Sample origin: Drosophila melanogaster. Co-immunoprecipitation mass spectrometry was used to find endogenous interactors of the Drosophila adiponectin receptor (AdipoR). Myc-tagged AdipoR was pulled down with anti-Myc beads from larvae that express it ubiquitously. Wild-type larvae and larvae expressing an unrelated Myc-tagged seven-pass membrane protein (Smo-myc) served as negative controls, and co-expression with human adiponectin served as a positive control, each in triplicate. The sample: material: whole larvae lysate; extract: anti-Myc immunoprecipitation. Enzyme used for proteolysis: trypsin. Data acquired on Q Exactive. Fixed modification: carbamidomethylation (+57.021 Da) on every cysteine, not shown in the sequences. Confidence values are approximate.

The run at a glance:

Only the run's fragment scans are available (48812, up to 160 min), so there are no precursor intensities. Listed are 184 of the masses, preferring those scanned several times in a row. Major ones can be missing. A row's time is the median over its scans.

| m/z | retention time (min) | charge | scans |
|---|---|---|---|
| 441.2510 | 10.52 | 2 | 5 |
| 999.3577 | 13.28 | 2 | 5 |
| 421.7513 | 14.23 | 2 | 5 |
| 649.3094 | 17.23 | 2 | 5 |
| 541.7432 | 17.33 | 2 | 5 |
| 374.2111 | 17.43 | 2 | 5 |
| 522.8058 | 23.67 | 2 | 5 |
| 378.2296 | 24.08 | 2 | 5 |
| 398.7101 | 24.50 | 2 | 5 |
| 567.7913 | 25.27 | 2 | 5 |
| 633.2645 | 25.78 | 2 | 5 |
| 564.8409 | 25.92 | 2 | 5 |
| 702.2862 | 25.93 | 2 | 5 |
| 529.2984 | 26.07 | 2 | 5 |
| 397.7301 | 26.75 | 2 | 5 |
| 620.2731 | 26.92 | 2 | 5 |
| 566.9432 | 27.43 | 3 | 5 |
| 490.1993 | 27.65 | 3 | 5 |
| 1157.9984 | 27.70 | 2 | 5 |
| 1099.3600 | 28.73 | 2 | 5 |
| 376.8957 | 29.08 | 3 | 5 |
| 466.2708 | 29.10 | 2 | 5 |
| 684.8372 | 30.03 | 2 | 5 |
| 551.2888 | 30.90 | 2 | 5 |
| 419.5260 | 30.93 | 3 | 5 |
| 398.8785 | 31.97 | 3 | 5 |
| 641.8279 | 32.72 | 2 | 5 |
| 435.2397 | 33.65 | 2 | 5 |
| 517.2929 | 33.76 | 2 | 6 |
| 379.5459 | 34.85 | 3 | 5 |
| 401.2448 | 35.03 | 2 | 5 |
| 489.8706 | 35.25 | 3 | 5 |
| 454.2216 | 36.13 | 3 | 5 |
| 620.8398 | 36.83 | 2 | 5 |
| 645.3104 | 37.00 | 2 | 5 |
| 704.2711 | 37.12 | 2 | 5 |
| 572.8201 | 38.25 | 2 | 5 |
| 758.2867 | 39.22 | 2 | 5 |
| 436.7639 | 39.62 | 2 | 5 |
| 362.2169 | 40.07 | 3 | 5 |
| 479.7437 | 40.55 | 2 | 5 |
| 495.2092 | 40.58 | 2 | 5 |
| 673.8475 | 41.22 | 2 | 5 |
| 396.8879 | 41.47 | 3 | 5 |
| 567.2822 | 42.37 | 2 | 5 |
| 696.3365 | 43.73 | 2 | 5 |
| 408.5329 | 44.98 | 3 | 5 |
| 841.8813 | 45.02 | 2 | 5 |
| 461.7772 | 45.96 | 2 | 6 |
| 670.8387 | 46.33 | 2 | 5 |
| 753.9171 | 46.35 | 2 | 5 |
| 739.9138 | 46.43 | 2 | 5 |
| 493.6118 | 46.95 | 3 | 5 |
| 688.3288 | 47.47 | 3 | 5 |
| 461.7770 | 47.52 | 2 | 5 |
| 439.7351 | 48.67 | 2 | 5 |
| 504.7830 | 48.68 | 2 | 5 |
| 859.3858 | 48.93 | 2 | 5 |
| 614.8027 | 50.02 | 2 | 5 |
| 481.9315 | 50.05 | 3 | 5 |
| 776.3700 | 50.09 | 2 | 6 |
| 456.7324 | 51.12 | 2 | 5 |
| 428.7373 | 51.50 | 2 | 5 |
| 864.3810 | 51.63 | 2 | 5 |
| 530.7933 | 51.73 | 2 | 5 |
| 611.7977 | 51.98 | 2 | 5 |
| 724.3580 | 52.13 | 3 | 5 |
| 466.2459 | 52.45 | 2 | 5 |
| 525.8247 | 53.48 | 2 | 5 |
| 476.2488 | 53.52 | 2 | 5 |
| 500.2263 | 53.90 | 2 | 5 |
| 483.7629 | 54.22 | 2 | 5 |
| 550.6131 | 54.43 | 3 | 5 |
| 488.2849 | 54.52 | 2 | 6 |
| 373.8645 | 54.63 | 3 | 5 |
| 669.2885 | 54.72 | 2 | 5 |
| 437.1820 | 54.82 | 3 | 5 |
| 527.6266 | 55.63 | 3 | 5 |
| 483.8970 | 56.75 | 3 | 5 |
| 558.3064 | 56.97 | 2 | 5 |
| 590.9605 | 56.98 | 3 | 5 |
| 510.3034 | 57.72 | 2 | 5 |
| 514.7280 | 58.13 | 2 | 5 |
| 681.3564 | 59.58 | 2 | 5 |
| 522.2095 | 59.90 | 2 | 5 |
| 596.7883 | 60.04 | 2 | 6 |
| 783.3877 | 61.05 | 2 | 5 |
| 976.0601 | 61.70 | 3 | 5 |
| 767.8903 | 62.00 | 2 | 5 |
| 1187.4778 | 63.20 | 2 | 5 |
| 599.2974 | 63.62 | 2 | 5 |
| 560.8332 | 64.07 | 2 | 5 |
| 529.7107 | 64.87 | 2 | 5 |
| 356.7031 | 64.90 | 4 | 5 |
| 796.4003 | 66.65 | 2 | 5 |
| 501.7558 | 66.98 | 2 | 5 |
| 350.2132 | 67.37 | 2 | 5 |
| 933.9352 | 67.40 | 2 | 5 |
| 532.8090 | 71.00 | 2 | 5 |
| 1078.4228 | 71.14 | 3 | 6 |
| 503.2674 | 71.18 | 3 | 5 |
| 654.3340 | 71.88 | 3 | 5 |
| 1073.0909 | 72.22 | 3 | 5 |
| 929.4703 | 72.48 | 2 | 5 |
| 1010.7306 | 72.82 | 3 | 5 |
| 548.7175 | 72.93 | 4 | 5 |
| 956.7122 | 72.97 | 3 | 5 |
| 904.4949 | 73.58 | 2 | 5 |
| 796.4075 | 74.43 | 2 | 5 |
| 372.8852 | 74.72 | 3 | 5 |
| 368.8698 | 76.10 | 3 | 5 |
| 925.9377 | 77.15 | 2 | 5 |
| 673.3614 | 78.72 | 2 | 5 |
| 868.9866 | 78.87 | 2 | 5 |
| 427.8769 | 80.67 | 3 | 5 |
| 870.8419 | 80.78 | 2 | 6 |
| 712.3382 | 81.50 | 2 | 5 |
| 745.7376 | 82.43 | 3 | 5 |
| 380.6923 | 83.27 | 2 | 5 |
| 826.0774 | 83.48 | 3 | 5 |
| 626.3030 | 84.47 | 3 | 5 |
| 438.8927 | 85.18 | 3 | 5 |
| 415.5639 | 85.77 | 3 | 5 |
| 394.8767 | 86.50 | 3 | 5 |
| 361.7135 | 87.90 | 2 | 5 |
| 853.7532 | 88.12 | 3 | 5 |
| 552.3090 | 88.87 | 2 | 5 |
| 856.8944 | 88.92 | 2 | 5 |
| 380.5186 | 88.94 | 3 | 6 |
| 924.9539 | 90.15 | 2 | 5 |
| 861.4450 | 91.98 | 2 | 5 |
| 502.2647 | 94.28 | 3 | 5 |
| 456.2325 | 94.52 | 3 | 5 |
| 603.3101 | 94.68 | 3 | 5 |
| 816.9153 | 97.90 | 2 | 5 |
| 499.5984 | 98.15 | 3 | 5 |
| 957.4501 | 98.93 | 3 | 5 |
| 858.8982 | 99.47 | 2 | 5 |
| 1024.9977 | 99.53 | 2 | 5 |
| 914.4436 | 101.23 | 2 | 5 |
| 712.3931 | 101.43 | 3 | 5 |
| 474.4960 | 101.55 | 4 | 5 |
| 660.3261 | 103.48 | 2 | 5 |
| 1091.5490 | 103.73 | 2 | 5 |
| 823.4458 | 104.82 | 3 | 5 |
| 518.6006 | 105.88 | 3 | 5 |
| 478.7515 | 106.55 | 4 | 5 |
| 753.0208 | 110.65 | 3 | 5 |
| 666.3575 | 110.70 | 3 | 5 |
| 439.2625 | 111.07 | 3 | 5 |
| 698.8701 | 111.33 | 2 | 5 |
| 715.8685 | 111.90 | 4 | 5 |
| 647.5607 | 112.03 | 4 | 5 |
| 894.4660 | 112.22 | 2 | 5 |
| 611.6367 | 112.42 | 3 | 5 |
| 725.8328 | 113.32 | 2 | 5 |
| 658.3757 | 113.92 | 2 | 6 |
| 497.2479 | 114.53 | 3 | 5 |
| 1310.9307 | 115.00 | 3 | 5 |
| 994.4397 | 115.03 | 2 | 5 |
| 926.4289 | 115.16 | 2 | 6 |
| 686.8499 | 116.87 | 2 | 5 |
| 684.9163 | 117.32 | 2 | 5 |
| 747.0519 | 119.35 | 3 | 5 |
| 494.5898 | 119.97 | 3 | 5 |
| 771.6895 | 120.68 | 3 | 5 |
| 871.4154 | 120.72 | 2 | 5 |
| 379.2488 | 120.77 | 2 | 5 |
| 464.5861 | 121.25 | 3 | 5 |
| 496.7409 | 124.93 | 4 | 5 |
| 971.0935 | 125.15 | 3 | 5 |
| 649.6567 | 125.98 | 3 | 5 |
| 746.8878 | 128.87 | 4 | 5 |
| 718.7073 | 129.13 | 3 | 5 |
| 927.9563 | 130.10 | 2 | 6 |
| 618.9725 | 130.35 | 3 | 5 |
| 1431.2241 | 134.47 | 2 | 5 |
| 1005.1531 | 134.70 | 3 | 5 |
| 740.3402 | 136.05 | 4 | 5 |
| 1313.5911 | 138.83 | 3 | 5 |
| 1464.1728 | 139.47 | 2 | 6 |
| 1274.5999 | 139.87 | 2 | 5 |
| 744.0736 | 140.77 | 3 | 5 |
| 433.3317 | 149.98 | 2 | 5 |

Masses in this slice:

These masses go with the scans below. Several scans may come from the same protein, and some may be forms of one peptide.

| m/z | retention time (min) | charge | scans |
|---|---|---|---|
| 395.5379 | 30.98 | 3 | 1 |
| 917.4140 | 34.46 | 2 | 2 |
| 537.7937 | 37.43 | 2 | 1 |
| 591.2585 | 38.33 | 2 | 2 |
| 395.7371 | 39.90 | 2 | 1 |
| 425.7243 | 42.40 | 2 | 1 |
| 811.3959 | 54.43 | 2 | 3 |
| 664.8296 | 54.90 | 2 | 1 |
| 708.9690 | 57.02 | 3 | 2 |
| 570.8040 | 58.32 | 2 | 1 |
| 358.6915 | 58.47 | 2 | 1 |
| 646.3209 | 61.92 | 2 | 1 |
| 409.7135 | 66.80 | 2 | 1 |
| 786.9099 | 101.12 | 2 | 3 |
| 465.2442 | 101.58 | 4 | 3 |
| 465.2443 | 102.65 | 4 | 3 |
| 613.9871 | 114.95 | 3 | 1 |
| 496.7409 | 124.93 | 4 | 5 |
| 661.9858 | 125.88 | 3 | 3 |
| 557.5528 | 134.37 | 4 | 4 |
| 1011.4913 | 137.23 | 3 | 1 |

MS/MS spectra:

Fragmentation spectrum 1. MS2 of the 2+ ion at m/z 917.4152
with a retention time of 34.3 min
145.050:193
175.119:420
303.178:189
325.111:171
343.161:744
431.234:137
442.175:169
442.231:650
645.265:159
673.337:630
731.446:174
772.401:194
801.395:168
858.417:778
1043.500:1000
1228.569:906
Peptide call: EFGSGQGQGQGQGGQQQR
Probability correct: 0.90
From: LD07162p (vig, Q9V426)
Annotation:
145.050:193 ?
175.119:420 y1+
303.178:189 y2+
325.111:171 ?
343.161:744 ?
431.234:137 y3+
442.175:169 ?
442.231:650 ?
645.265:159 b7-H2O+
673.337:630 y6+
731.446:174 ?
772.401:194 ?
801.395:168 y7+
858.417:778 y8+
1043.500:1000 y10+
1228.569:906 y12+

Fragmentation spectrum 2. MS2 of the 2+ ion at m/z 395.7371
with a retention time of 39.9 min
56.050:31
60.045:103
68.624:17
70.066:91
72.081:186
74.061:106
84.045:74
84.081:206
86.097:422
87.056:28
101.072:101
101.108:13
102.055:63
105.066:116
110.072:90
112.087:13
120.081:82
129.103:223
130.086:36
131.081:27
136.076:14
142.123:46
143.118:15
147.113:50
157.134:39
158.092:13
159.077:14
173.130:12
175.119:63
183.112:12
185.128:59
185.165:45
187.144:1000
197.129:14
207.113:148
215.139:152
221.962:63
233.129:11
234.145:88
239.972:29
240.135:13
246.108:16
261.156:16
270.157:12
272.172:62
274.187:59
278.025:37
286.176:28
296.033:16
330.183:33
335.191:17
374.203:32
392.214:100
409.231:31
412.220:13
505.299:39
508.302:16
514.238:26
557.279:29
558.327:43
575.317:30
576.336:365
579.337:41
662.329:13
Peptide call: TIALGTSK
Probability correct: 0.99
From: DNA topoisomerase 1 (Top1, P30189)
Annotation:
56.050:31 ?
60.045:103 imm. S
68.624:17 ?
70.066:91 ?
72.081:186 ?
74.061:106 a1+
84.045:74 ?
84.081:206 imm. K-NH3
86.097:422 imm. L/I
87.056:28 ?
101.072:101 ?
101.108:13 imm. K
102.055:63 ?
105.066:116 ?
110.072:90 ?
112.087:13 ?
120.081:82 ?
129.103:223 y1-H2O+
130.086:36 y1-NH3+
131.081:27 GT-CO internal
136.076:14 ?
142.123:46 ?
143.118:15 ?
147.113:50 y1+
157.134:39 IA-CO internal
158.092:13 ?
159.077:14 GT internal
173.130:12 ?
175.119:63 ?
183.112:12 ?
185.128:59 IA internal
185.165:45 ?
187.144:1000 a2+
197.129:14 b2-H2O+
207.113:148 ?
215.139:152 b2+
221.962:63 ?
233.129:11 ?
234.145:88 y2+
239.972:29 ?
240.135:13 ?
246.108:16 GTS internal
261.156:16 ?
270.157:12 ?
272.172:62 ?
274.187:59 ?
278.025:37 ?
286.176:28 b3+
296.033:16 ?
330.183:33 ?
335.191:17 y3+
374.203:32 y4-H2O+
392.214:100 y4+
409.231:31 ?
412.220:13 ?
505.299:39 y5+
508.302:16 ?
514.238:26 ?
557.279:29 ?
558.327:43 y6-H2O+
575.317:30 ?
576.336:365 y6+
579.337:41 ?
662.329:13 ?

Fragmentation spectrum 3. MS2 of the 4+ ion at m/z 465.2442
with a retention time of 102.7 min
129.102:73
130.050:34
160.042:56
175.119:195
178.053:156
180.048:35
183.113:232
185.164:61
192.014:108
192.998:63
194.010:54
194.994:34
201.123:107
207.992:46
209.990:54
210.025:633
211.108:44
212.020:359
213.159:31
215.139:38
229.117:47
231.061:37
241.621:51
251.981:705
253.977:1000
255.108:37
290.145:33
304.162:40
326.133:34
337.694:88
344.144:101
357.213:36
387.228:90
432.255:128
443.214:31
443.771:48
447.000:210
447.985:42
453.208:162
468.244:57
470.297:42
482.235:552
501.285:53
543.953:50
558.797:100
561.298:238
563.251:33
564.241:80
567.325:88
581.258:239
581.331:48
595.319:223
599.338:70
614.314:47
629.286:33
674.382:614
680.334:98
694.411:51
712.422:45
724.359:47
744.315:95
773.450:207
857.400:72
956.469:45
Peptide call: EVDRLEDDLVLEKER
Probability correct: 0.99
From: Tropomyosin-1, isoforms 9A/A/B (Tm1, P06754)
Annotation:
129.102:73 ?
130.050:34 ?
160.042:56 ?
175.119:195 y1+
178.053:156 ?
180.048:35 ?
183.113:232 ?
185.164:61 ?
192.014:108 ?
192.998:63 ?
194.010:54 ?
194.994:34 ?
201.123:107 a2+
207.992:46 ?
209.990:54 ?
210.025:633 ?
211.108:44 b2-H2O+
212.020:359 ?
213.159:31 ?
215.139:38 ?
229.117:47 b2+
231.061:37 ?
241.621:51 b4-H2O++
251.981:705 ?
253.977:1000 ?
255.108:37 ?
290.145:33 ?
304.162:40 y2+
326.133:34 b3-H2O+
337.694:88 y5++
344.144:101 b3+
357.213:36 ?
387.228:90 y6++
432.255:128 y3+
443.214:31 DDLV internal
443.771:48 y7++
447.000:210 ?
447.985:42 ?
453.208:162 ?
468.244:57 ?
470.297:42 VLEK internal
482.235:552 b4-H2O+
501.285:53 y8++
543.953:50 y13+++
558.797:100 y9++
561.298:238 y4+
563.251:33 ?
564.241:80 ?
567.325:88 ?
581.258:239 ?
581.331:48 ?
595.319:223 b5-H2O+
599.338:70 ?
614.314:47 y10-H2O++
629.286:33 ?
674.382:614 y5+
680.334:98 ?
694.411:51 ?
712.422:45 ?
724.359:47 b6-H2O+
744.315:95 ?
773.450:207 y6+
857.400:72 b7+
956.469:45 ?
Looks chimeric with: EIKDILVQYDR, charge 3, m/z 464.59; its peaks: y2+ 290.145, y3+ 453.208, b5+ 599.338, y5+ 680.334, b6+ 712.422

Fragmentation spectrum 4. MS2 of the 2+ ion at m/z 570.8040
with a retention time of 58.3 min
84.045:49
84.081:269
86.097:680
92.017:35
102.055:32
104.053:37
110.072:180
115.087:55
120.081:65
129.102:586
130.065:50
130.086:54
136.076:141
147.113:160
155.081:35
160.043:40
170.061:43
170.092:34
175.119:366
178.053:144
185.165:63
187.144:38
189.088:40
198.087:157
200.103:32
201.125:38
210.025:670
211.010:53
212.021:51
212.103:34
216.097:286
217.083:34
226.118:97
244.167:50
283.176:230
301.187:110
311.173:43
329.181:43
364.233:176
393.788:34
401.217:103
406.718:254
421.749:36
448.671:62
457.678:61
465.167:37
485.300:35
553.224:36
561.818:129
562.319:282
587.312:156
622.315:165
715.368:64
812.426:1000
Peptide call: GGTLPQSVPER
Probability correct: 0.99
From: Hexosyltransferase (Chpf, Q9VYH2)
Annotation:
84.045:49 imm. E-H2O
84.081:269 ?
86.097:680 imm. L/I
92.017:35 ?
102.055:32 imm. E
104.053:37 ?
110.072:180 ?
115.087:55 ?
120.081:65 ?
129.102:586 ?
130.065:50 ?
130.086:54 ?
136.076:141 ?
147.113:160 ?
155.081:35 ?
160.043:40 ?
170.061:43 ?
170.092:34 ?
175.119:366 y1+
178.053:144 ?
185.165:63 ?
187.144:38 ?
189.088:40 ?
198.087:157 b3-H2O+
200.103:32 ?
201.125:38 ?
210.025:670 ?
211.010:53 ?
212.021:51 ?
212.103:34 ?
216.097:286 b3+
217.083:34 ?
226.118:97 PQ internal
244.167:50 ?
283.176:230 ?
301.187:110 a4+
311.173:43 b4-H2O+
329.181:43 b4+
364.233:176 ?
393.788:34 ?
401.217:103 y3+
406.718:254 y7++
421.749:36 ?
448.671:62 ?
457.678:61 ?
465.167:37 ?
485.300:35 ?
553.224:36 ?
561.818:129 ?
562.319:282 ?
587.312:156 y5+
622.315:165 ?
715.368:64 y6+
812.426:1000 y7+

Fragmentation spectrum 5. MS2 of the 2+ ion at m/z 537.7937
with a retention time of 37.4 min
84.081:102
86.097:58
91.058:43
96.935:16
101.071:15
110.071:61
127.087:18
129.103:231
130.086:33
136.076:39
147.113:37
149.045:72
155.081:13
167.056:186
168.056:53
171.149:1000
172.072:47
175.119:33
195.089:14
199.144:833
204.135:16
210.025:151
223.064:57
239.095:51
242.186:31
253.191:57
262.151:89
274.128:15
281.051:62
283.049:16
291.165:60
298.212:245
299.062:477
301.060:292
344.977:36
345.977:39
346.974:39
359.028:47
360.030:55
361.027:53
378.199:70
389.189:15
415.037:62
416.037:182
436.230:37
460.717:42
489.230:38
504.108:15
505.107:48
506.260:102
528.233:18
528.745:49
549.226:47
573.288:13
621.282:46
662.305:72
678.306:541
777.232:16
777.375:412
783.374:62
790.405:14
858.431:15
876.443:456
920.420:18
Peptide call: VVVVGDQSSGK
Probability correct: 0.99
From: Dynamin-like GTPase OPA1, mitochondrial (Opa1, A1Z9N0)
Annotation:
84.081:102 imm. K-NH3
86.097:58 ?
91.058:43 ?
96.935:16 ?
101.071:15 imm. Q
110.071:61 ?
127.087:18 ?
129.103:231 y1-H2O+
130.086:33 y1-NH3+
136.076:39 ?
147.113:37 y1+
149.045:72 ?
155.081:13 ?
167.056:186 ?
168.056:53 ?
171.149:1000 a2+
172.072:47 ?
175.119:33 ?
195.089:14 ?
199.144:833 b2+
204.135:16 y2+
210.025:151 ?
223.064:57 ?
239.095:51 ?
242.186:31 ?
253.191:57 ?
262.151:89 ?
274.128:15 ?
281.051:62 ?
283.049:16 ?
291.165:60 y3+
298.212:245 b3+
299.062:477 ?
301.060:292 ?
344.977:36 ?
345.977:39 ?
346.974:39 ?
359.028:47 ?
360.030:55 ?
361.027:53 ?
378.199:70 y4+
389.189:15 y8++
415.037:62 ?
416.037:182 ?
436.230:37 ?
460.717:42 ?
489.230:38 y5-NH3+
504.108:15 ?
505.107:48 ?
506.260:102 y5+
528.233:18 ?
528.745:49 ?
549.226:47 ?
573.288:13 ?
621.282:46 y6+
662.305:72 ?
678.306:541 y7+
777.232:16 ?
777.375:412 y8+
783.374:62 ?
790.405:14 ?
858.431:15 y9-H2O+
876.443:456 y9+
920.420:18 ?

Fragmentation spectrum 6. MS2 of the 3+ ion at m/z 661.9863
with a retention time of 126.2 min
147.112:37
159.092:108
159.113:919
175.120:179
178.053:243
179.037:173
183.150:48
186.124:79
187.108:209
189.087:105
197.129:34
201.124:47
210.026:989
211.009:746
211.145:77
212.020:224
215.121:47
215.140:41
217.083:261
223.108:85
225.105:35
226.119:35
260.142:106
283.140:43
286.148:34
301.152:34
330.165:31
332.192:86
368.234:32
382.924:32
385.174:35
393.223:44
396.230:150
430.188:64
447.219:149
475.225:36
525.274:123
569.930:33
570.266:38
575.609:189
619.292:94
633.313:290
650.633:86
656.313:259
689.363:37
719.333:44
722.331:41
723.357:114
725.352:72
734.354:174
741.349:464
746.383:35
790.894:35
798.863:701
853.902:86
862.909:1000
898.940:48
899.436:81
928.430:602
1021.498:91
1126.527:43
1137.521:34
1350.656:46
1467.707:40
Peptide call: KMKDTDSEEEIREAFR
Probability correct: 0.99
From: Calmodulin (Cam, P62152)
Annotation:
147.112:37 ?
159.092:108 ?
159.113:919 ?
175.120:179 y1+
178.053:243 ?
179.037:173 ?
183.150:48 ?
186.124:79 ?
187.108:209 ?
189.087:105 ?
197.129:34 ?
201.124:47 ?
210.026:989 ?
211.009:746 ?
211.145:77 ?
212.020:224 ?
215.121:47 ?
215.140:41 ?
217.083:261 ?
223.108:85 ?
225.105:35 ?
226.119:35 ?
260.142:106 b2+
283.140:43 ?
286.148:34 ?
301.152:34 ?
330.165:31 ?
332.192:86 ?
368.234:32 ?
382.924:32 ?
385.174:35 ?
393.223:44 y3+
396.230:150 y6++
430.188:64 ?
447.219:149 ?
475.225:36 ?
525.274:123 y8++
569.930:33 ?
570.266:38 ?
575.609:189 y14+++
619.292:94 y15+++
633.313:290 y10++
650.633:86 ?
656.313:259 precursor-NH3+++
689.363:37 ?
719.333:44 ?
722.331:41 ?
723.357:114 ?
725.352:72 ?
734.354:174 ?
741.349:464 y12++
746.383:35 ?
790.894:35 ?
798.863:701 y13++
853.902:86 y14-H2O++
862.909:1000 y14++
898.940:48 ?
899.436:81 ?
928.430:602 y15++
1021.498:91 ?
1126.527:43 ?
1137.521:34 ?
1350.656:46 ?
1467.707:40 ?

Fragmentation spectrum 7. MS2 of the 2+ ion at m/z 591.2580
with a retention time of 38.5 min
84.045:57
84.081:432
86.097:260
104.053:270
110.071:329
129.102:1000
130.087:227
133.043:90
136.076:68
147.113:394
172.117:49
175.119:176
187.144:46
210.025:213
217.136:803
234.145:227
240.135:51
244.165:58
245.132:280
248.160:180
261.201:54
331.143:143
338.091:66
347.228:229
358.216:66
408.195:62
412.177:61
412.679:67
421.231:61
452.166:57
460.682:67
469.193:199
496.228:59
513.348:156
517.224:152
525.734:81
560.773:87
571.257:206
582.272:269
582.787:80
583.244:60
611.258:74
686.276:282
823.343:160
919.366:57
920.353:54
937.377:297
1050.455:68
Peptide call: MLNHDYCTK
Probability correct: 0.99
From: DNA topoisomerase 1 (Top1, P30189)
Annotation:
84.045:57 ?
84.081:432 imm. K-NH3
86.097:260 imm. L/I
104.053:270 imm. M
110.071:329 imm. H
129.102:1000 y1-H2O+
130.087:227 y1-NH3+
133.043:90 imm. C(cam)
136.076:68 imm. Y
147.113:394 y1+
172.117:49 ?
175.119:176 ?
187.144:46 ?
210.025:213 ?
217.136:803 a2+
234.145:227 ?
240.135:51 ?
244.165:58 ?
245.132:280 b2+
248.160:180 y2+
261.201:54 ?
331.143:143 ?
338.091:66 ?
347.228:229 ?
358.216:66 ?
408.195:62 y3+
412.177:61 y6++
412.679:67 ?
421.231:61 ?
452.166:57 ?
460.682:67 y7-NH3++
469.193:199 y7++
496.228:59 b4+
513.348:156 ?
517.224:152 y8-NH3++
525.734:81 y8++
560.773:87 ?
571.257:206 y4+
582.272:269 ?
582.787:80 ?
583.244:60 ?
611.258:74 b5+
686.276:282 y5+
823.343:160 y6+
919.366:57 y7-H2O+
920.353:54 y7-NH3+
937.377:297 y7+
1050.455:68 y8+

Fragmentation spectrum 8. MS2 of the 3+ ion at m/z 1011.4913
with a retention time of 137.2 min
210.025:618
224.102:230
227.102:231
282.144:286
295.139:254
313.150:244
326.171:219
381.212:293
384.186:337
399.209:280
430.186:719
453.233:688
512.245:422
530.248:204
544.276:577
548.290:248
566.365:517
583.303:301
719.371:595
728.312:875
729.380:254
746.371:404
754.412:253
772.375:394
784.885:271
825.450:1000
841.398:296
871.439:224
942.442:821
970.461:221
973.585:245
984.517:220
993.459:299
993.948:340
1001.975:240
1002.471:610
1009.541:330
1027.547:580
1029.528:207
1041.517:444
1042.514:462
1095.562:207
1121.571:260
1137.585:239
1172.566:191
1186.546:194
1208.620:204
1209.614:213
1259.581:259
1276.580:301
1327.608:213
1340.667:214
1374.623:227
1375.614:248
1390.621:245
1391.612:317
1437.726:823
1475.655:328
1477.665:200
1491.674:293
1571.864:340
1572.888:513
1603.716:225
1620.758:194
Peptide call: none found

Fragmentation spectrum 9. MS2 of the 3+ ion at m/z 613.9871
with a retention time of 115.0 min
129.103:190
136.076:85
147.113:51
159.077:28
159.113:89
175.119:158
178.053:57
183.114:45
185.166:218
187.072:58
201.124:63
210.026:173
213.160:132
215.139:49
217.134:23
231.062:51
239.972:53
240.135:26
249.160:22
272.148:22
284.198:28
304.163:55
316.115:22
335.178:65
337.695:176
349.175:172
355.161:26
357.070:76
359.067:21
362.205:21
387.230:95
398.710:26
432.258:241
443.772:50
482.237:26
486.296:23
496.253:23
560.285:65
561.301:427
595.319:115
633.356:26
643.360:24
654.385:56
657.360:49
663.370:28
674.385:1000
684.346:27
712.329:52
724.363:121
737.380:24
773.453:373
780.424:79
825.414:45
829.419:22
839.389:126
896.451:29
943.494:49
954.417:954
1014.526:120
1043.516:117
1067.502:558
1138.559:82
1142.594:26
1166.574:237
Peptide call: E(-18.01)VDRLEDDLVLEKER
Probability correct: 0.35
Not ruled out: EVD(-18.01)RLEDDLVLEKER (confidence 0.20); EVDRLE(-18.01)DDLVLEKER (confidence 0.20); EVDRLED(-18.01)DLVLEKER (confidence 0.05)
Localization is not certain.
From: Tropomyosin-1, isoforms 9A/A/B (Tm1, P06754)
Annotation, taking the likeliest candidate:
129.103:190 ?
136.076:85 ?
147.113:51 ?
159.077:28 ?
159.113:89 ?
175.119:158 y1+
178.053:57 ?
183.114:45 a2+
185.166:218 LV-CO internal
187.072:58 ?
201.124:63 ?
210.026:173 ?
213.160:132 LV internal
215.139:49 ?
217.134:23 ?
231.062:51 DD internal
239.972:53 ?
240.135:26 ?
249.160:22 ?
272.148:22 y4-H2O++
284.198:28 ?
304.163:55 y2+
316.115:22 ?
335.178:65 ?
337.695:176 y5++
349.175:172 ?
355.161:26 ?
357.070:76 ?
359.067:21 ?
362.205:21 ?
387.230:95 y6++
398.710:26 ?
432.258:241 y3+
443.772:50 y7++
482.237:26 b4+
486.296:23 ?
496.253:23 ?
560.285:65 ?
561.301:427 y4+
595.319:115 b5+
633.356:26 ?
643.360:24 ?
654.385:56 ?
657.360:49 y5-NH3+
663.370:28 ?
674.385:1000 y5+
684.346:27 ?
712.329:52 ?
724.363:121 b6+
737.380:24 ?
773.453:373 y6+
780.424:79 ?
825.414:45 ?
829.419:22 ?
839.389:126 b7+
896.451:29 ?
943.494:49 ?
954.417:954 b8+
1014.526:120 ?
1043.516:117 ?
1067.502:558 b9+
1138.559:82 ?
1142.594:26 ?
1166.574:237 b10+

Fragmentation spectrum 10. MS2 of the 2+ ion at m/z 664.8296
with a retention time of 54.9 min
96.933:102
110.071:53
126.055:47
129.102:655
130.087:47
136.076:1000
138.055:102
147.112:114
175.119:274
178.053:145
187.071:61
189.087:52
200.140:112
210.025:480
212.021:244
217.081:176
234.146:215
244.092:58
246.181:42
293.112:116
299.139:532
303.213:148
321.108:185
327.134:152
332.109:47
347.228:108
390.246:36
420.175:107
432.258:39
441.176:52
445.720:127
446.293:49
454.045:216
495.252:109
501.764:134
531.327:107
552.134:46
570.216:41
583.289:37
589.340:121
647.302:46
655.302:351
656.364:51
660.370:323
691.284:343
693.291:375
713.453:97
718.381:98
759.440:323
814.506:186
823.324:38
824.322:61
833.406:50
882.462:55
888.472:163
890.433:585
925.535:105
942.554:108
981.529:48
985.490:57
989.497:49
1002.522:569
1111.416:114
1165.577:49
Peptide call: YYNEVEVEKR
Probability correct: 0.99
From: DNA topoisomerase 1 (Top1, P30189)
Annotation:
96.933:102 ?
110.071:53 ?
126.055:47 ?
129.102:655 ?
130.087:47 ?
136.076:1000 imm. Y
138.055:102 ?
147.112:114 ?
175.119:274 y1+
178.053:145 ?
187.071:61 ?
189.087:52 ?
200.140:112 ?
210.025:480 ?
212.021:244 ?
217.081:176 ?
234.146:215 ?
244.092:58 ?
246.181:42 ?
293.112:116 ?
299.139:532 a2+
303.213:148 y2+
321.108:185 ?
327.134:152 b2+
332.109:47 ?
347.228:108 ?
390.246:36 ?
420.175:107 ?
432.258:39 y3+
441.176:52 b3+
445.720:127 ?
446.293:49 ?
454.045:216 ?
495.252:109 ?
501.764:134 y8++
531.327:107 y4+
552.134:46 ?
570.216:41 b4+
583.289:37 y9++
589.340:121 ?
647.302:46 ?
655.302:351 ?
656.364:51 ?
660.370:323 y5+
691.284:343 ?
693.291:375 ?
713.453:97 ?
718.381:98 ?
759.440:323 y6+
814.506:186 ?
823.324:38 ?
824.322:61 ?
833.406:50 ?
882.462:55 ?
888.472:163 y7+
890.433:585 ?
925.535:105 ?
942.554:108 ?
981.529:48 ?
985.490:57 y8-NH3+
989.497:49 ?
1002.522:569 y8+
1111.416:114 ?
1165.577:49 y9+
Looks chimeric with: DAAKQTGPIVISK, charge 2, m/z 664.38; its peaks: y1+ 147.112, b2+ 187.071, y2+ 234.146, y3+ 347.228, y7+ 713.453, y8+ 814.506, b9+ 882.462, b10+ 981.529

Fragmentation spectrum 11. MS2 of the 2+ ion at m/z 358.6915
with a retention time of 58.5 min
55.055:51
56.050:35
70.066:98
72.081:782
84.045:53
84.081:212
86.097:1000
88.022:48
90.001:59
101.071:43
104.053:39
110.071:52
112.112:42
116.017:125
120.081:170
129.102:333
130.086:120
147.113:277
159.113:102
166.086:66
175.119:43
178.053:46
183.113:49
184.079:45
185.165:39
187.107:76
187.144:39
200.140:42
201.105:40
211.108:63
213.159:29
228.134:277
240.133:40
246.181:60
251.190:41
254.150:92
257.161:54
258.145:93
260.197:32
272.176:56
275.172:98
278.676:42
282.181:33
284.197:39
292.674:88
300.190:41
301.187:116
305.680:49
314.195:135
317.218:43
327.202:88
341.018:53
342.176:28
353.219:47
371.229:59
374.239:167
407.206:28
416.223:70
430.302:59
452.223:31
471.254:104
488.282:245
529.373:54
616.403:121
Peptide call: no reliable match

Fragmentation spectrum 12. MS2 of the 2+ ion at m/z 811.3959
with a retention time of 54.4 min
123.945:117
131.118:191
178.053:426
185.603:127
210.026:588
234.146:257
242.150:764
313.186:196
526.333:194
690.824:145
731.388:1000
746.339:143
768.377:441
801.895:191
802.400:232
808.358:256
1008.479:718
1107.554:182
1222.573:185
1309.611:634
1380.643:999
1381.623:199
Peptide call: IQASDVSINCGKDSK
Probability correct: 0.99
From: DNA topoisomerase 1 (Top1, P30189)
Annotation:
123.945:117 ?
131.118:191 ?
178.053:426 ?
185.603:127 ?
210.026:588 ?
234.146:257 y2+
242.150:764 b2+
313.186:196 b3+
526.333:194 ?
690.824:145 y13++
731.388:1000 ?
746.339:143 y14-NH3++
768.377:441 ?
801.895:191 ?
802.400:232 precursor-H2O++
808.358:256 y7+
1008.479:718 y9+
1107.554:182 y10+
1222.573:185 y11+
1309.611:634 y12+
1380.643:999 y13+
1381.623:199 ?

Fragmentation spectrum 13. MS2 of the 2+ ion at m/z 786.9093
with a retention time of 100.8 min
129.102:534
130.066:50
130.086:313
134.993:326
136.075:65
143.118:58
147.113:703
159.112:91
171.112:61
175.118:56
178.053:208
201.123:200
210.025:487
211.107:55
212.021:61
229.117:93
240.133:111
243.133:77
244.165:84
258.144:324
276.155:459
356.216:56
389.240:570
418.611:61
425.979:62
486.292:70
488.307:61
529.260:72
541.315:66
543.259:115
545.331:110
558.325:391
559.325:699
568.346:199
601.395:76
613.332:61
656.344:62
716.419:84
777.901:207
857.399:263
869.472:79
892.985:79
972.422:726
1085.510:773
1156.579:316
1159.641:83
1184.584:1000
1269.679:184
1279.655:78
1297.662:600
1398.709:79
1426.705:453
Against scan 3, the neutral mass is about 285.14 Da lighter. Recurring here: that scan's b2+ and b7+. Shifted by that mass: scan 3's y3+ to 147.113 (y1+ here), y4+ to 276.155 (y2+ here), y5+ to 389.240 (y3+ here), y6+ to 488.307 (y4+ here).
Peptide call: EVDRLEDDLVLEK
Probability correct: 0.99
From: Tropomyosin-1, isoforms 9A/A/B (Tm1, P06754)
Annotation:
129.102:534 y1-H2O+
130.066:50 ?
130.086:313 y1-NH3+
134.993:326 ?
136.075:65 ?
143.118:58 ?
147.113:703 y1+
159.112:91 ?
171.112:61 ?
175.118:56 ?
178.053:208 ?
201.123:200 a2+
210.025:487 ?
211.107:55 b2-H2O+
212.021:61 ?
229.117:93 b2+
240.133:111 ?
243.133:77 LE internal
244.165:84 ?
258.144:324 y2-H2O+
276.155:459 y2+
356.216:56 ?
389.240:570 y3+
418.611:61 ?
425.979:62 ?
486.292:70 ?
488.307:61 y4+
529.260:72 ?
541.315:66 ?
543.259:115 b9++
545.331:110 ?
558.325:391 ?
559.325:699 ?
568.346:199 ?
601.395:76 y5+
613.332:61 b5+
656.344:62 ?
716.419:84 y6+
777.901:207 precursor-H2O++
857.399:263 b7+
869.472:79 ?
892.985:79 ?
972.422:726 b8+
1085.510:773 b9+
1156.579:316 a10+
1159.641:83 ?
1184.584:1000 b10+
1269.679:184 ?
1279.655:78 b11-H2O+
1297.662:600 b11+
1398.709:79 a12+
1426.705:453 b12+

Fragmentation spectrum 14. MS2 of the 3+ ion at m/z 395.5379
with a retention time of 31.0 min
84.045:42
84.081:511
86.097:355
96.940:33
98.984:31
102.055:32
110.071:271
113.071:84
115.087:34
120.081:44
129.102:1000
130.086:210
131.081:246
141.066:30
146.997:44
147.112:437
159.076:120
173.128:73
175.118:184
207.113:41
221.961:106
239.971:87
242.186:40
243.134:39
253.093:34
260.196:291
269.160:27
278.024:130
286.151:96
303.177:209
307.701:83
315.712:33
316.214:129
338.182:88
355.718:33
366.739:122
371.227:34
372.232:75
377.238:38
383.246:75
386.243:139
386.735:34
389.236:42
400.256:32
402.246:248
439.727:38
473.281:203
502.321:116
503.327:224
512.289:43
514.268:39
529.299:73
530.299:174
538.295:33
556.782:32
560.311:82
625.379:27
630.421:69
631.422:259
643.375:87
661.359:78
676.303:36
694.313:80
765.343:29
Peptide call: TVHADTSAVQR
Probability correct: 0.95
From: AP-1 complex subunit gamma (AP-1gamma, Q7KVR8)
Annotation:
84.045:42 imm. Q-NH3
84.081:511 ?
86.097:355 ?
96.940:33 ?
98.984:31 ?
102.055:32 ?
110.071:271 imm. H
113.071:84 ?
115.087:34 ?
120.081:44 ?
129.102:1000 ?
130.086:210 ?
131.081:246 ?
141.066:30 ?
146.997:44 ?
147.112:437 ?
159.076:120 ?
173.128:73 a2+
175.118:184 y1+
207.113:41 ?
221.961:106 ?
239.971:87 ?
242.186:40 ?
243.134:39 ?
253.093:34 ?
260.196:291 ?
269.160:27 ?
278.024:130 ?
286.151:96 y2-NH3+
303.177:209 y2+
307.701:83 ?
315.712:33 ?
316.214:129 ?
338.182:88 b3+
355.718:33 ?
366.739:122 ?
371.227:34 ?
372.232:75 ?
377.238:38 ?
383.246:75 ?
386.243:139 ?
386.735:34 ?
389.236:42 ?
400.256:32 ?
402.246:248 y3+
439.727:38 ?
473.281:203 y4+
502.321:116 ?
503.327:224 ?
512.289:43 ?
514.268:39 ?
529.299:73 ?
530.299:174 ?
538.295:33 ?
556.782:32 ?
560.311:82 y5+
625.379:27 ?
630.421:69 ?
631.422:259 ?
643.375:87 ?
661.359:78 y6+
676.303:36 ?
694.313:80 b7-H2O+
765.343:29 b8-H2O+

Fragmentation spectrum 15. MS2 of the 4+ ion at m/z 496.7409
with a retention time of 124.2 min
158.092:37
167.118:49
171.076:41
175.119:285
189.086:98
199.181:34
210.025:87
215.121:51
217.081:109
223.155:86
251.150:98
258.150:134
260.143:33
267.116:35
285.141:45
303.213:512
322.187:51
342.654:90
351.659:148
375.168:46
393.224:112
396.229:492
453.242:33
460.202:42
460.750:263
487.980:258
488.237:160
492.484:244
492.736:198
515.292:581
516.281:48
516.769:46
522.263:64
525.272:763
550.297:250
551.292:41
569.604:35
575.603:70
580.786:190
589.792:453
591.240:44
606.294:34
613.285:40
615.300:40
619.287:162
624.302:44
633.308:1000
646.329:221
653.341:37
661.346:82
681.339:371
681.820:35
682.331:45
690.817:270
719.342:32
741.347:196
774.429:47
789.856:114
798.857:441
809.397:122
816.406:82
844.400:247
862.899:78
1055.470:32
The same neutral mass as scan 6, at another charge, but 2 min earlier. The peaks in common include scan 6's y6++, y8++, y10++, y12++, y13++, y14++, y14+++ and y15+++.
Peptide call: KMKDTDSEEEIREAFR
Probability correct: 0.99
From: Calmodulin (Cam, P62152)
Annotation:
158.092:37 y1-NH3+
167.118:49 ?
171.076:41 ?
175.119:285 y1+
189.086:98 DT-CO internal
199.181:34 ?
210.025:87 ?
215.121:51 ?
217.081:109 DT internal
223.155:86 ?
251.150:98 ?
258.150:134 ?
260.143:33 b2+
267.116:35 ?
285.141:45 ?
303.213:512 ?
322.187:51 y2+
342.654:90 ?
351.659:148 b6-NH3++
375.168:46 MKD internal
393.224:112 y3+
396.229:492 y6++
453.242:33 ?
460.202:42 KDTD internal
460.750:263 y7++
487.980:258 ?
488.237:160 b12+++
492.484:244 precursor-NH3++++
492.736:198 precursor-NH3++++ isotope
515.292:581 ?
516.281:48 ?
516.769:46 ?
522.263:64 y4+
525.272:763 y8++
550.297:250 ?
551.292:41 ?
569.604:35 ?
575.603:70 y14+++
580.786:190 y9-H2O++
589.792:453 y9++
591.240:44 ?
606.294:34 ?
613.285:40 ?
615.300:40 ?
619.287:162 y15+++
624.302:44 y10-H2O++
633.308:1000 y10++
646.329:221 ?
653.341:37 ?
661.346:82 y5-NH3+
681.339:371 ?
681.820:35 y11-H2O++
682.331:45 ?
690.817:270 y11++
719.342:32 b6+
741.347:196 y12++
774.429:47 y6-NH3+
789.856:114 y13-H2O++
798.857:441 y13++
809.397:122 ?
816.406:82 ?
844.400:247 ?
862.899:78 y14++
1055.470:32 ?

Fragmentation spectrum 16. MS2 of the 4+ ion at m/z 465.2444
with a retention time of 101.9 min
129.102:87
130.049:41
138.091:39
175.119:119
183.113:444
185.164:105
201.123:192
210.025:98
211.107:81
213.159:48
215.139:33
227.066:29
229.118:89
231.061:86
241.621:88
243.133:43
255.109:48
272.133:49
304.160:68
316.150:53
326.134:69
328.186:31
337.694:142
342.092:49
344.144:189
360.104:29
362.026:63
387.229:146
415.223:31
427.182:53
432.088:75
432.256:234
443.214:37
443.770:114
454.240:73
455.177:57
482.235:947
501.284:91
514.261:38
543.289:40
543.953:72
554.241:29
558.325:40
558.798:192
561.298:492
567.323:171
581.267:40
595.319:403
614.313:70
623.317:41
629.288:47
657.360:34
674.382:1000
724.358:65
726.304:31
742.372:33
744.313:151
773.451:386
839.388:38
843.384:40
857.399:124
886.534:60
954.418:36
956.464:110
Same precursor as scan 3. Shared peaks include that scan's y5+, y5++, y6+, y6++, y7++, y8++, y9++ and y13+++.
Peptide call: EVDRLEDDLVLEKER
Probability correct: 0.99
From: Tropomyosin-1, isoforms 9A/A/B (Tm1, P06754)
Annotation:
129.102:87 ?
130.049:41 ?
138.091:39 ?
175.119:119 y1+
183.113:444 ?
185.164:105 LV-CO internal
201.123:192 a2+
210.025:98 ?
211.107:81 b2-H2O+
213.159:48 LV internal
215.139:33 LE-CO internal
227.066:29 ?
229.118:89 b2+
231.061:86 DD internal
241.621:88 b4-H2O++
243.133:43 LE internal
255.109:48 ?
272.133:49 DR internal
304.160:68 y2+
316.150:53 a3+
326.134:69 b3-H2O+
328.186:31 DLV internal
337.694:142 y5++
342.092:49 EDD-H2O internal
344.144:189 b3+
360.104:29 EDD internal
362.026:63 ?
387.229:146 y6++
415.223:31 ?
427.182:53 ?
432.088:75 ?
432.256:234 y3+
443.214:37 DDLV internal
443.770:114 y7++
454.240:73 ?
455.177:57 ?
482.235:947 b4-H2O+
501.284:91 y8++
514.261:38 DRLE internal
543.289:40 y4-H2O+
543.953:72 y13+++
554.241:29 ?
558.325:40 ?
558.798:192 y9++
561.298:492 y4+
567.323:171 ?
581.267:40 ?
595.319:403 b5-H2O+
614.313:70 y10-H2O++
623.317:41 y10++
629.288:47 ?
657.360:34 y5-NH3+
674.382:1000 y5+
724.358:65 b6-H2O+
726.304:31 ?
742.372:33 b6+
744.313:151 ?
773.451:386 y6+
839.388:38 b7-H2O+
843.384:40 ?
857.399:124 b7+
886.534:60 y7+
954.418:36 b8-H2O+
956.464:110 ?

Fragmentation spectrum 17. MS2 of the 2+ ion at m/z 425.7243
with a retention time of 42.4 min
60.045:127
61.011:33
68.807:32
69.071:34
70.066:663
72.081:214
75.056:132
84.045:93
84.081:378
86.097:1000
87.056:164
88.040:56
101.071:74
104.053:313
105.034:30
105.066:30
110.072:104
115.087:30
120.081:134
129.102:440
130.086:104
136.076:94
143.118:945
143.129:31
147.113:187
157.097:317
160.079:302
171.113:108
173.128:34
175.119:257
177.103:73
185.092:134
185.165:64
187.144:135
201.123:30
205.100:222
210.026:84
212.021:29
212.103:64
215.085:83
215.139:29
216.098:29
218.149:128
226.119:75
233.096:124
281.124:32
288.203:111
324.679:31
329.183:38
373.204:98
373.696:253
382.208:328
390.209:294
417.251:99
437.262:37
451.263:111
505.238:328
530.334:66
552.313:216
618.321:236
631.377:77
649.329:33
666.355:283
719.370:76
Peptide call: SPNTYIR
Probability correct: 0.99
From: AP-1 complex subunit gamma (AP-1gamma, Q7KVR8)
Annotation:
60.045:127 a1+
61.011:33 ?
68.807:32 ?
69.071:34 ?
70.066:663 imm. P
72.081:214 ?
75.056:132 ?
84.045:93 ?
84.081:378 ?
86.097:1000 imm. L/I
87.056:164 imm. N
88.040:56 ?
101.071:74 ?
104.053:313 ?
105.034:30 ?
105.066:30 ?
110.072:104 ?
115.087:30 ?
120.081:134 ?
129.102:440 ?
130.086:104 ?
136.076:94 imm. Y
143.118:945 ?
143.129:31 ?
147.113:187 ?
157.097:317 a2+
160.079:302 ?
171.113:108 ?
173.128:34 ?
175.119:257 y1+
177.103:73 ?
185.092:134 b2+
185.165:64 ?
187.144:135 ?
201.123:30 ?
205.100:222 ?
210.026:84 ?
212.021:29 ?
212.103:64 ?
215.085:83 ?
215.139:29 ?
216.098:29 ?
218.149:128 ?
226.119:75 ?
233.096:124 ?
281.124:32 b3-H2O+
288.203:111 y2+
324.679:31 y5-H2O++
329.183:38 ?
373.204:98 y6-H2O++
373.696:253 y6-NH3++
382.208:328 y6++
390.209:294 ?
417.251:99 ?
437.262:37 ?
451.263:111 y3+
505.238:328 ?
530.334:66 ?
552.313:216 y4+
618.321:236 ?
631.377:77 ?
649.329:33 y5-NH3+
666.355:283 y5+
719.370:76 ?

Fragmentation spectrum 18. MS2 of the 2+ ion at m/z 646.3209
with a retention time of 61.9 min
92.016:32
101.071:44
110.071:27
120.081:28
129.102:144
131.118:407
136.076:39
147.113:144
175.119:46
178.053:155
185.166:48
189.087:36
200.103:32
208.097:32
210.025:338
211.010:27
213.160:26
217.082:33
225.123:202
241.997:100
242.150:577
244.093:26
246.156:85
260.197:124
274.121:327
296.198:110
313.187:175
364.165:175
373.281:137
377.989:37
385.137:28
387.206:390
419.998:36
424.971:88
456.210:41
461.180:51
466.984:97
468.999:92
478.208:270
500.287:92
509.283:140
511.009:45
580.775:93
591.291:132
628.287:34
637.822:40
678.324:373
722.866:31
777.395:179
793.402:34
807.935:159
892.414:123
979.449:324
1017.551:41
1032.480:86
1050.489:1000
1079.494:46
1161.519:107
Against scan 12, this peptide measures about 330.15 Da lighter. Recurring here: that scan's b2+ and b3+. Shifted by that mass: that scan's y7+ to 478.208 (y4+ here), y9+ to 678.324 (y6+ here), y10+ to 777.395 (y7+ here), y11+ to 892.414 (y8+ here), y12+ to 979.449 (y9+ here).
Peptide call: IQASDVSINCGK
Probability correct: 0.99
From: DNA topoisomerase 1 (Top1, P30189)
Annotation:
92.016:32 ?
101.071:44 imm. Q
110.071:27 ?
120.081:28 ?
129.102:144 y1-H2O+
131.118:407 ?
136.076:39 ?
147.113:144 y1+
175.119:46 ?
178.053:155 ?
185.166:48 ?
189.087:36 ?
200.103:32 QA internal
208.097:32 ?
210.025:338 ?
211.010:27 ?
213.160:26 ?
217.082:33 ?
225.123:202 b2-NH3+
241.997:100 ?
242.150:577 b2+
244.093:26 ?
246.156:85 ?
260.197:124 ?
274.121:327 ?
296.198:110 ?
313.187:175 b3+
364.165:175 y3+
373.281:137 ?
377.989:37 ?
385.137:28 ?
387.206:390 ?
419.998:36 ?
424.971:88 ?
456.210:41 ?
461.180:51 y4-NH3+
466.984:97 ?
468.999:92 ?
478.208:270 y4+
500.287:92 ?
509.283:140 ?
511.009:45 ?
580.775:93 y11-H2O++
591.291:132 y5+
628.287:34 ?
637.822:40 ?
678.324:373 y6+
722.866:31 ?
777.395:179 y7+
793.402:34 ?
807.935:159 ?
892.414:123 y8+
979.449:324 y9+
1017.551:41 ?
1032.480:86 y10-H2O+
1050.489:1000 y10+
1079.494:46 ?
1161.519:107 y11-NH3+

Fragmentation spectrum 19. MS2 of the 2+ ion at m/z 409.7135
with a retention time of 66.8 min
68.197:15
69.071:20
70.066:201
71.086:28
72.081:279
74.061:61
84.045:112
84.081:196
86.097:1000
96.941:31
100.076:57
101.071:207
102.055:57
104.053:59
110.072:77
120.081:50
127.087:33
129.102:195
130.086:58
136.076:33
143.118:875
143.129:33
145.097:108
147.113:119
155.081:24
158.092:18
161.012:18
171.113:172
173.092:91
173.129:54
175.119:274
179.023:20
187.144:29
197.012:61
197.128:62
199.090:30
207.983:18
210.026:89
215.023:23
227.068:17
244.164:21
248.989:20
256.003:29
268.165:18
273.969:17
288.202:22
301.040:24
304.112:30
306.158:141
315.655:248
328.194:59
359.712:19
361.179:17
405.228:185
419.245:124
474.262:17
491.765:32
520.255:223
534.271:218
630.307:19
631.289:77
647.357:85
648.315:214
Peptide call: GLQDVMR
Probability correct: 0.98
From: Chaperonin containing TCP1 subunit 6 (CCT6, Q9VXQ5)
Annotation:
68.197:15 ?
69.071:20 ?
70.066:201 ?
71.086:28 ?
72.081:279 imm. V
74.061:61 ?
84.045:112 imm. Q-NH3
84.081:196 ?
86.097:1000 imm. L/I
96.941:31 ?
100.076:57 ?
101.071:207 imm. Q
102.055:57 ?
104.053:59 imm. M
110.072:77 ?
120.081:50 ?
127.087:33 ?
129.102:195 ?
130.086:58 ?
136.076:33 ?
143.118:875 a2+
143.129:33 ?
145.097:108 ?
147.113:119 ?
155.081:24 ?
158.092:18 y1-NH3+
161.012:18 ?
171.113:172 b2+
173.092:91 ?
173.129:54 ?
175.119:274 y1+
179.023:20 ?
187.144:29 ?
197.012:61 ?
197.128:62 ?
199.090:30 ?
207.983:18 ?
210.026:89 ?
215.023:23 ?
227.068:17 ?
244.164:21 ?
248.989:20 ?
256.003:29 ?
268.165:18 ?
273.969:17 ?
288.202:22 ?
301.040:24 ?
304.112:30 ?
306.158:141 y2+
315.655:248 y5-H2O++
328.194:59 ?
359.712:19 ?
361.179:17 ?
405.228:185 y3+
419.245:124 ?
474.262:17 ?
491.765:32 ?
520.255:223 y4+
534.271:218 ?
630.307:19 y5-H2O+
631.289:77 y5-NH3+
647.357:85 ?
648.315:214 y5+

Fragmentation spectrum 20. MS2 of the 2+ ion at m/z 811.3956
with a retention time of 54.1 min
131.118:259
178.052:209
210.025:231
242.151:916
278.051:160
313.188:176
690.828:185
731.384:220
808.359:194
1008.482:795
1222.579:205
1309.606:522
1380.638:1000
The same precursor as scan 12 and at about the same time. The peaks in common include that scan's b2+, b3+, y7+, y9+, y11+, y12+, y13+ and y13++.
Peptide call: IQASDVSINCGKDSK
Probability correct: 0.90
From: DNA topoisomerase 1 (Top1, P30189)
Annotation:
131.118:259 ?
178.052:209 ?
210.025:231 ?
242.151:916 b2+
278.051:160 ?
313.188:176 b3+
690.828:185 y13++
731.384:220 ?
808.359:194 y7+
1008.482:795 y9+
1222.579:205 y11+
1309.606:522 y12+
1380.638:1000 y13+

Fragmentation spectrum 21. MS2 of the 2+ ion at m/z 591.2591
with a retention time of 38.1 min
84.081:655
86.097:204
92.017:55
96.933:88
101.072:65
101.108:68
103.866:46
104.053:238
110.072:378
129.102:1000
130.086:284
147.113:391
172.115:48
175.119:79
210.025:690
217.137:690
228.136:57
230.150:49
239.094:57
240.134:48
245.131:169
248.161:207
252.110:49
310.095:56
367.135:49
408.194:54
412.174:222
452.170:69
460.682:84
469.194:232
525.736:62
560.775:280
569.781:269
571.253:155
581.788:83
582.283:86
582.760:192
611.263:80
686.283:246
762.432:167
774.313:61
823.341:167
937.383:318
Same precursor as scan 7 and at about the same time. The peaks in common include scan 7's y3+, y4+, y5+, y6+, y6++, y7+, y7++ and y8++.
Peptide call: MLNHDYCTK
Probability correct: 0.99
From: DNA topoisomerase 1 (Top1, P30189)
Annotation:
84.081:655 imm. K-NH3
86.097:204 imm. L/I
92.017:55 ?
96.933:88 ?
101.072:65 ?
101.108:68 imm. K
103.866:46 ?
104.053:238 imm. M
110.072:378 imm. H
129.102:1000 y1-H2O+
130.086:284 y1-NH3+
147.113:391 y1+
172.115:48 ?
175.119:79 ?
210.025:690 ?
217.137:690 a2+
228.136:57 LN internal
230.150:49 y2-H2O+
239.094:57 ?
240.134:48 ?
245.131:169 b2+
248.161:207 y2+
252.110:49 NH internal
310.095:56 ?
367.135:49 NHD internal
408.194:54 y3+
412.174:222 y6++
452.170:69 ?
460.682:84 y7-NH3++
469.194:232 y7++
525.736:62 y8++
560.775:280 ?
569.781:269 ?
571.253:155 y4+
581.788:83 ?
582.283:86 ?
582.760:192 ?
611.263:80 b5+
686.283:246 y5+
762.432:167 ?
774.313:61 b6+
823.341:167 y6+
937.383:318 y7+

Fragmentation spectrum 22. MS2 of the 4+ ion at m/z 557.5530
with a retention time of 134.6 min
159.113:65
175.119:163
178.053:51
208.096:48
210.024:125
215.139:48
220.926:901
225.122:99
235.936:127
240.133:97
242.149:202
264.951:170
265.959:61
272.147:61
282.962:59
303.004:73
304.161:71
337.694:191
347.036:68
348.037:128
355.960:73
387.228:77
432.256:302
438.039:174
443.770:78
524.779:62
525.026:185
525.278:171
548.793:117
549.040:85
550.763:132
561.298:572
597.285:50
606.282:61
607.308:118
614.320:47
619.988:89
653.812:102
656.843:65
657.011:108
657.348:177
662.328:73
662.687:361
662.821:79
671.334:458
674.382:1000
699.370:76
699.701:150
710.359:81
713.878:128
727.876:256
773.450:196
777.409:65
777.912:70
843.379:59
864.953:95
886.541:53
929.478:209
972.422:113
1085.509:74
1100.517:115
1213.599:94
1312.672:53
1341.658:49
Relative to scan 16, this peptide measures about 369.23 Da heavier. Recurring here: scan 16's y3+, y4+, y5+, y5++, y6+, y6++, y7+ and y7++.
Peptide call: LQKEVDRLEDDLVLEKER
Probability correct: 0.99
From: Tropomyosin-1, isoforms 9A/A/B (Tm1, P06754)
Annotation:
159.113:65 ?
175.119:163 y1+
178.053:51 ?
208.096:48 ?
210.024:125 ?
215.139:48 ?
220.926:901 ?
225.122:99 b2-NH3+
235.936:127 ?
240.133:97 ?
242.149:202 b2+
264.951:170 ?
265.959:61 ?
272.147:61 y4-H2O++
282.962:59 ?
303.004:73 ?
304.161:71 y2+
337.694:191 y5++
347.036:68 ?
348.037:128 ?
355.960:73 ?
387.228:77 y6++
432.256:302 y3+
438.039:174 ?
443.770:78 y7++
524.779:62 ?
525.026:185 ?
525.278:171 ?
548.793:117 ?
549.040:85 ?
550.763:132 ?
561.298:572 y4+
597.285:50 ?
606.282:61 ?
607.308:118 ?
614.320:47 ?
619.988:89 y15+++
653.812:102 ?
656.843:65 ?
657.011:108 ?
657.348:177 ?
662.328:73 b11-H2O++
662.687:361 y16+++
662.821:79 b11-NH3++
671.334:458 b11++
674.382:1000 y5+
699.370:76 ?
699.701:150 ?
710.359:81 ?
713.878:128 ?
727.876:256 b12++
773.450:196 y6+
777.409:65 b13++
777.912:70 b13++ isotope
843.379:59 ?
864.953:95 y14++
886.541:53 y7+
929.478:209 y15++
972.422:113 ?
1085.509:74 ?
1100.517:115 ?
1213.599:94 ?
1312.672:53 ?
1341.658:49 b11+

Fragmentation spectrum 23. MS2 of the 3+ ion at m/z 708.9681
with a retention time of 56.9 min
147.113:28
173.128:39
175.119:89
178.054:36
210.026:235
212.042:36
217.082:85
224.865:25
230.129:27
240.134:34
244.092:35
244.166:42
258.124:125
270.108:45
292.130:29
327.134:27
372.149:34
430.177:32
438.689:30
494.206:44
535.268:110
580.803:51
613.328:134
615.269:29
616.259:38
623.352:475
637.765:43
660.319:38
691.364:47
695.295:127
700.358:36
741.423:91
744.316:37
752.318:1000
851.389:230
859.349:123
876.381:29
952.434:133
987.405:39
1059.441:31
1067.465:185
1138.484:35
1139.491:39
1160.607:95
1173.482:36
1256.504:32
Peptide call: AGNEKDEDQADTVGCCSLR
Probability correct: 0.99
From: DNA topoisomerase 1 (Top1, P30189)
Annotation:
147.113:28 ?
173.128:39 ?
175.119:89 y1+
178.054:36 ?
210.026:235 ?
212.042:36 ?
217.082:85 DT internal
224.865:25 ?
230.129:27 ?
240.134:34 ?
244.092:35 NE internal
244.166:42 ?
258.124:125 ?
270.108:45 ?
292.130:29 ?
327.134:27 ?
372.149:34 b4+
430.177:32 b8++
438.689:30 ?
494.206:44 b9++
535.268:110 y4+
580.803:51 ?
613.328:134 ?
615.269:29 b6+
616.259:38 ?
623.352:475 ?
637.765:43 b12++
660.319:38 ?
691.364:47 ?
695.295:127 y5+
700.358:36 ?
741.423:91 ?
744.316:37 b7+
752.318:1000 y6+
851.389:230 y7+
859.349:123 b8+
876.381:29 ?
952.434:133 y8+
987.405:39 b9+
1059.441:31 ?
1067.465:185 y9+
1138.484:35 y10+
1139.491:39 y10+ isotope
1160.607:95 ?
1173.482:36 b11+
1256.504:32 b12-H2O+

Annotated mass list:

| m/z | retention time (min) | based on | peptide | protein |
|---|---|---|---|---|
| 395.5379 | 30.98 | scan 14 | TVHADTSAVQR | AP-1gamma |
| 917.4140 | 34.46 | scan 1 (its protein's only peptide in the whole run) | EFGSGQGQGQGQGGQQQR | vig (rests on one peptide) |
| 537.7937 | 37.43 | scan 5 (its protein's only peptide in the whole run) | VVVVGDQSSGK | Opa1 (rests on one peptide) |
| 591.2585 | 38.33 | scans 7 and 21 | MLNHDYCTK | Top1 |
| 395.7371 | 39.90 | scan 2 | TIALGTSK | Top1 |
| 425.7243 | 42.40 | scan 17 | SPNTYIR | AP-1gamma |
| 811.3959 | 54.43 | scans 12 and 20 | IQASDVSINCGKDSK | Top1 |
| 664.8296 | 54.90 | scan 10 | YYNEVEVEKR | Top1 |
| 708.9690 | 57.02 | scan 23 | AGNEKDEDQADTVGCCSLR | Top1 |
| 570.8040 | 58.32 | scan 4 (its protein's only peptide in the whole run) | GGTLPQSVPER | Chpf (rests on one peptide) |
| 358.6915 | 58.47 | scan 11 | no label | - |
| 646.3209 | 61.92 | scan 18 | IQASDVSINCGK | Top1 |
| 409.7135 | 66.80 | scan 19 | GLQDVMR | CCT6 |
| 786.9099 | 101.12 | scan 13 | EVDRLEDDLVLEK | Tm1 |
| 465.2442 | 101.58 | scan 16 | EVDRLEDDLVLEKER | Tm1 |
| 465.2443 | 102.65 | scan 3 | EVDRLEDDLVLEKER | Tm1 |
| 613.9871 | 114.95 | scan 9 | E(-18.01)VDRLEDDLVLEKER (site uncertain) | Tm1 |
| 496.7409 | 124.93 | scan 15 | KMKDTDSEEEIREAFR | Cam |
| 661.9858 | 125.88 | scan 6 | KMKDTDSEEEIREAFR | Cam |
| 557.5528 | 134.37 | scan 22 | LQKEVDRLEDDLVLEKER | Tm1 |
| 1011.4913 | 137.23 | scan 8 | no label | - |

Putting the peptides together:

- Scans 2, 7, 10, 12, 18, 20, 21 and 23: 6 peptides of DNA topoisomerase 1 (Top1, P30189). These scans cover residues 486-494, 600-614, 712-730, 759-768 and 920-927 of its 972 residues.
- Scans 3, 9, 13, 16 and 22: 3 peptides of Tropomyosin-1, isoforms 9A/A/B (Tm1, P06754). These scans cover residues 303-320 of its 339 residues.
- Scans 14 and 17: 2 peptides of AP-1 complex subunit gamma (AP-1gamma, Q7KVR8). These scans cover residues 189-195 and 382-392 of its 982 residues.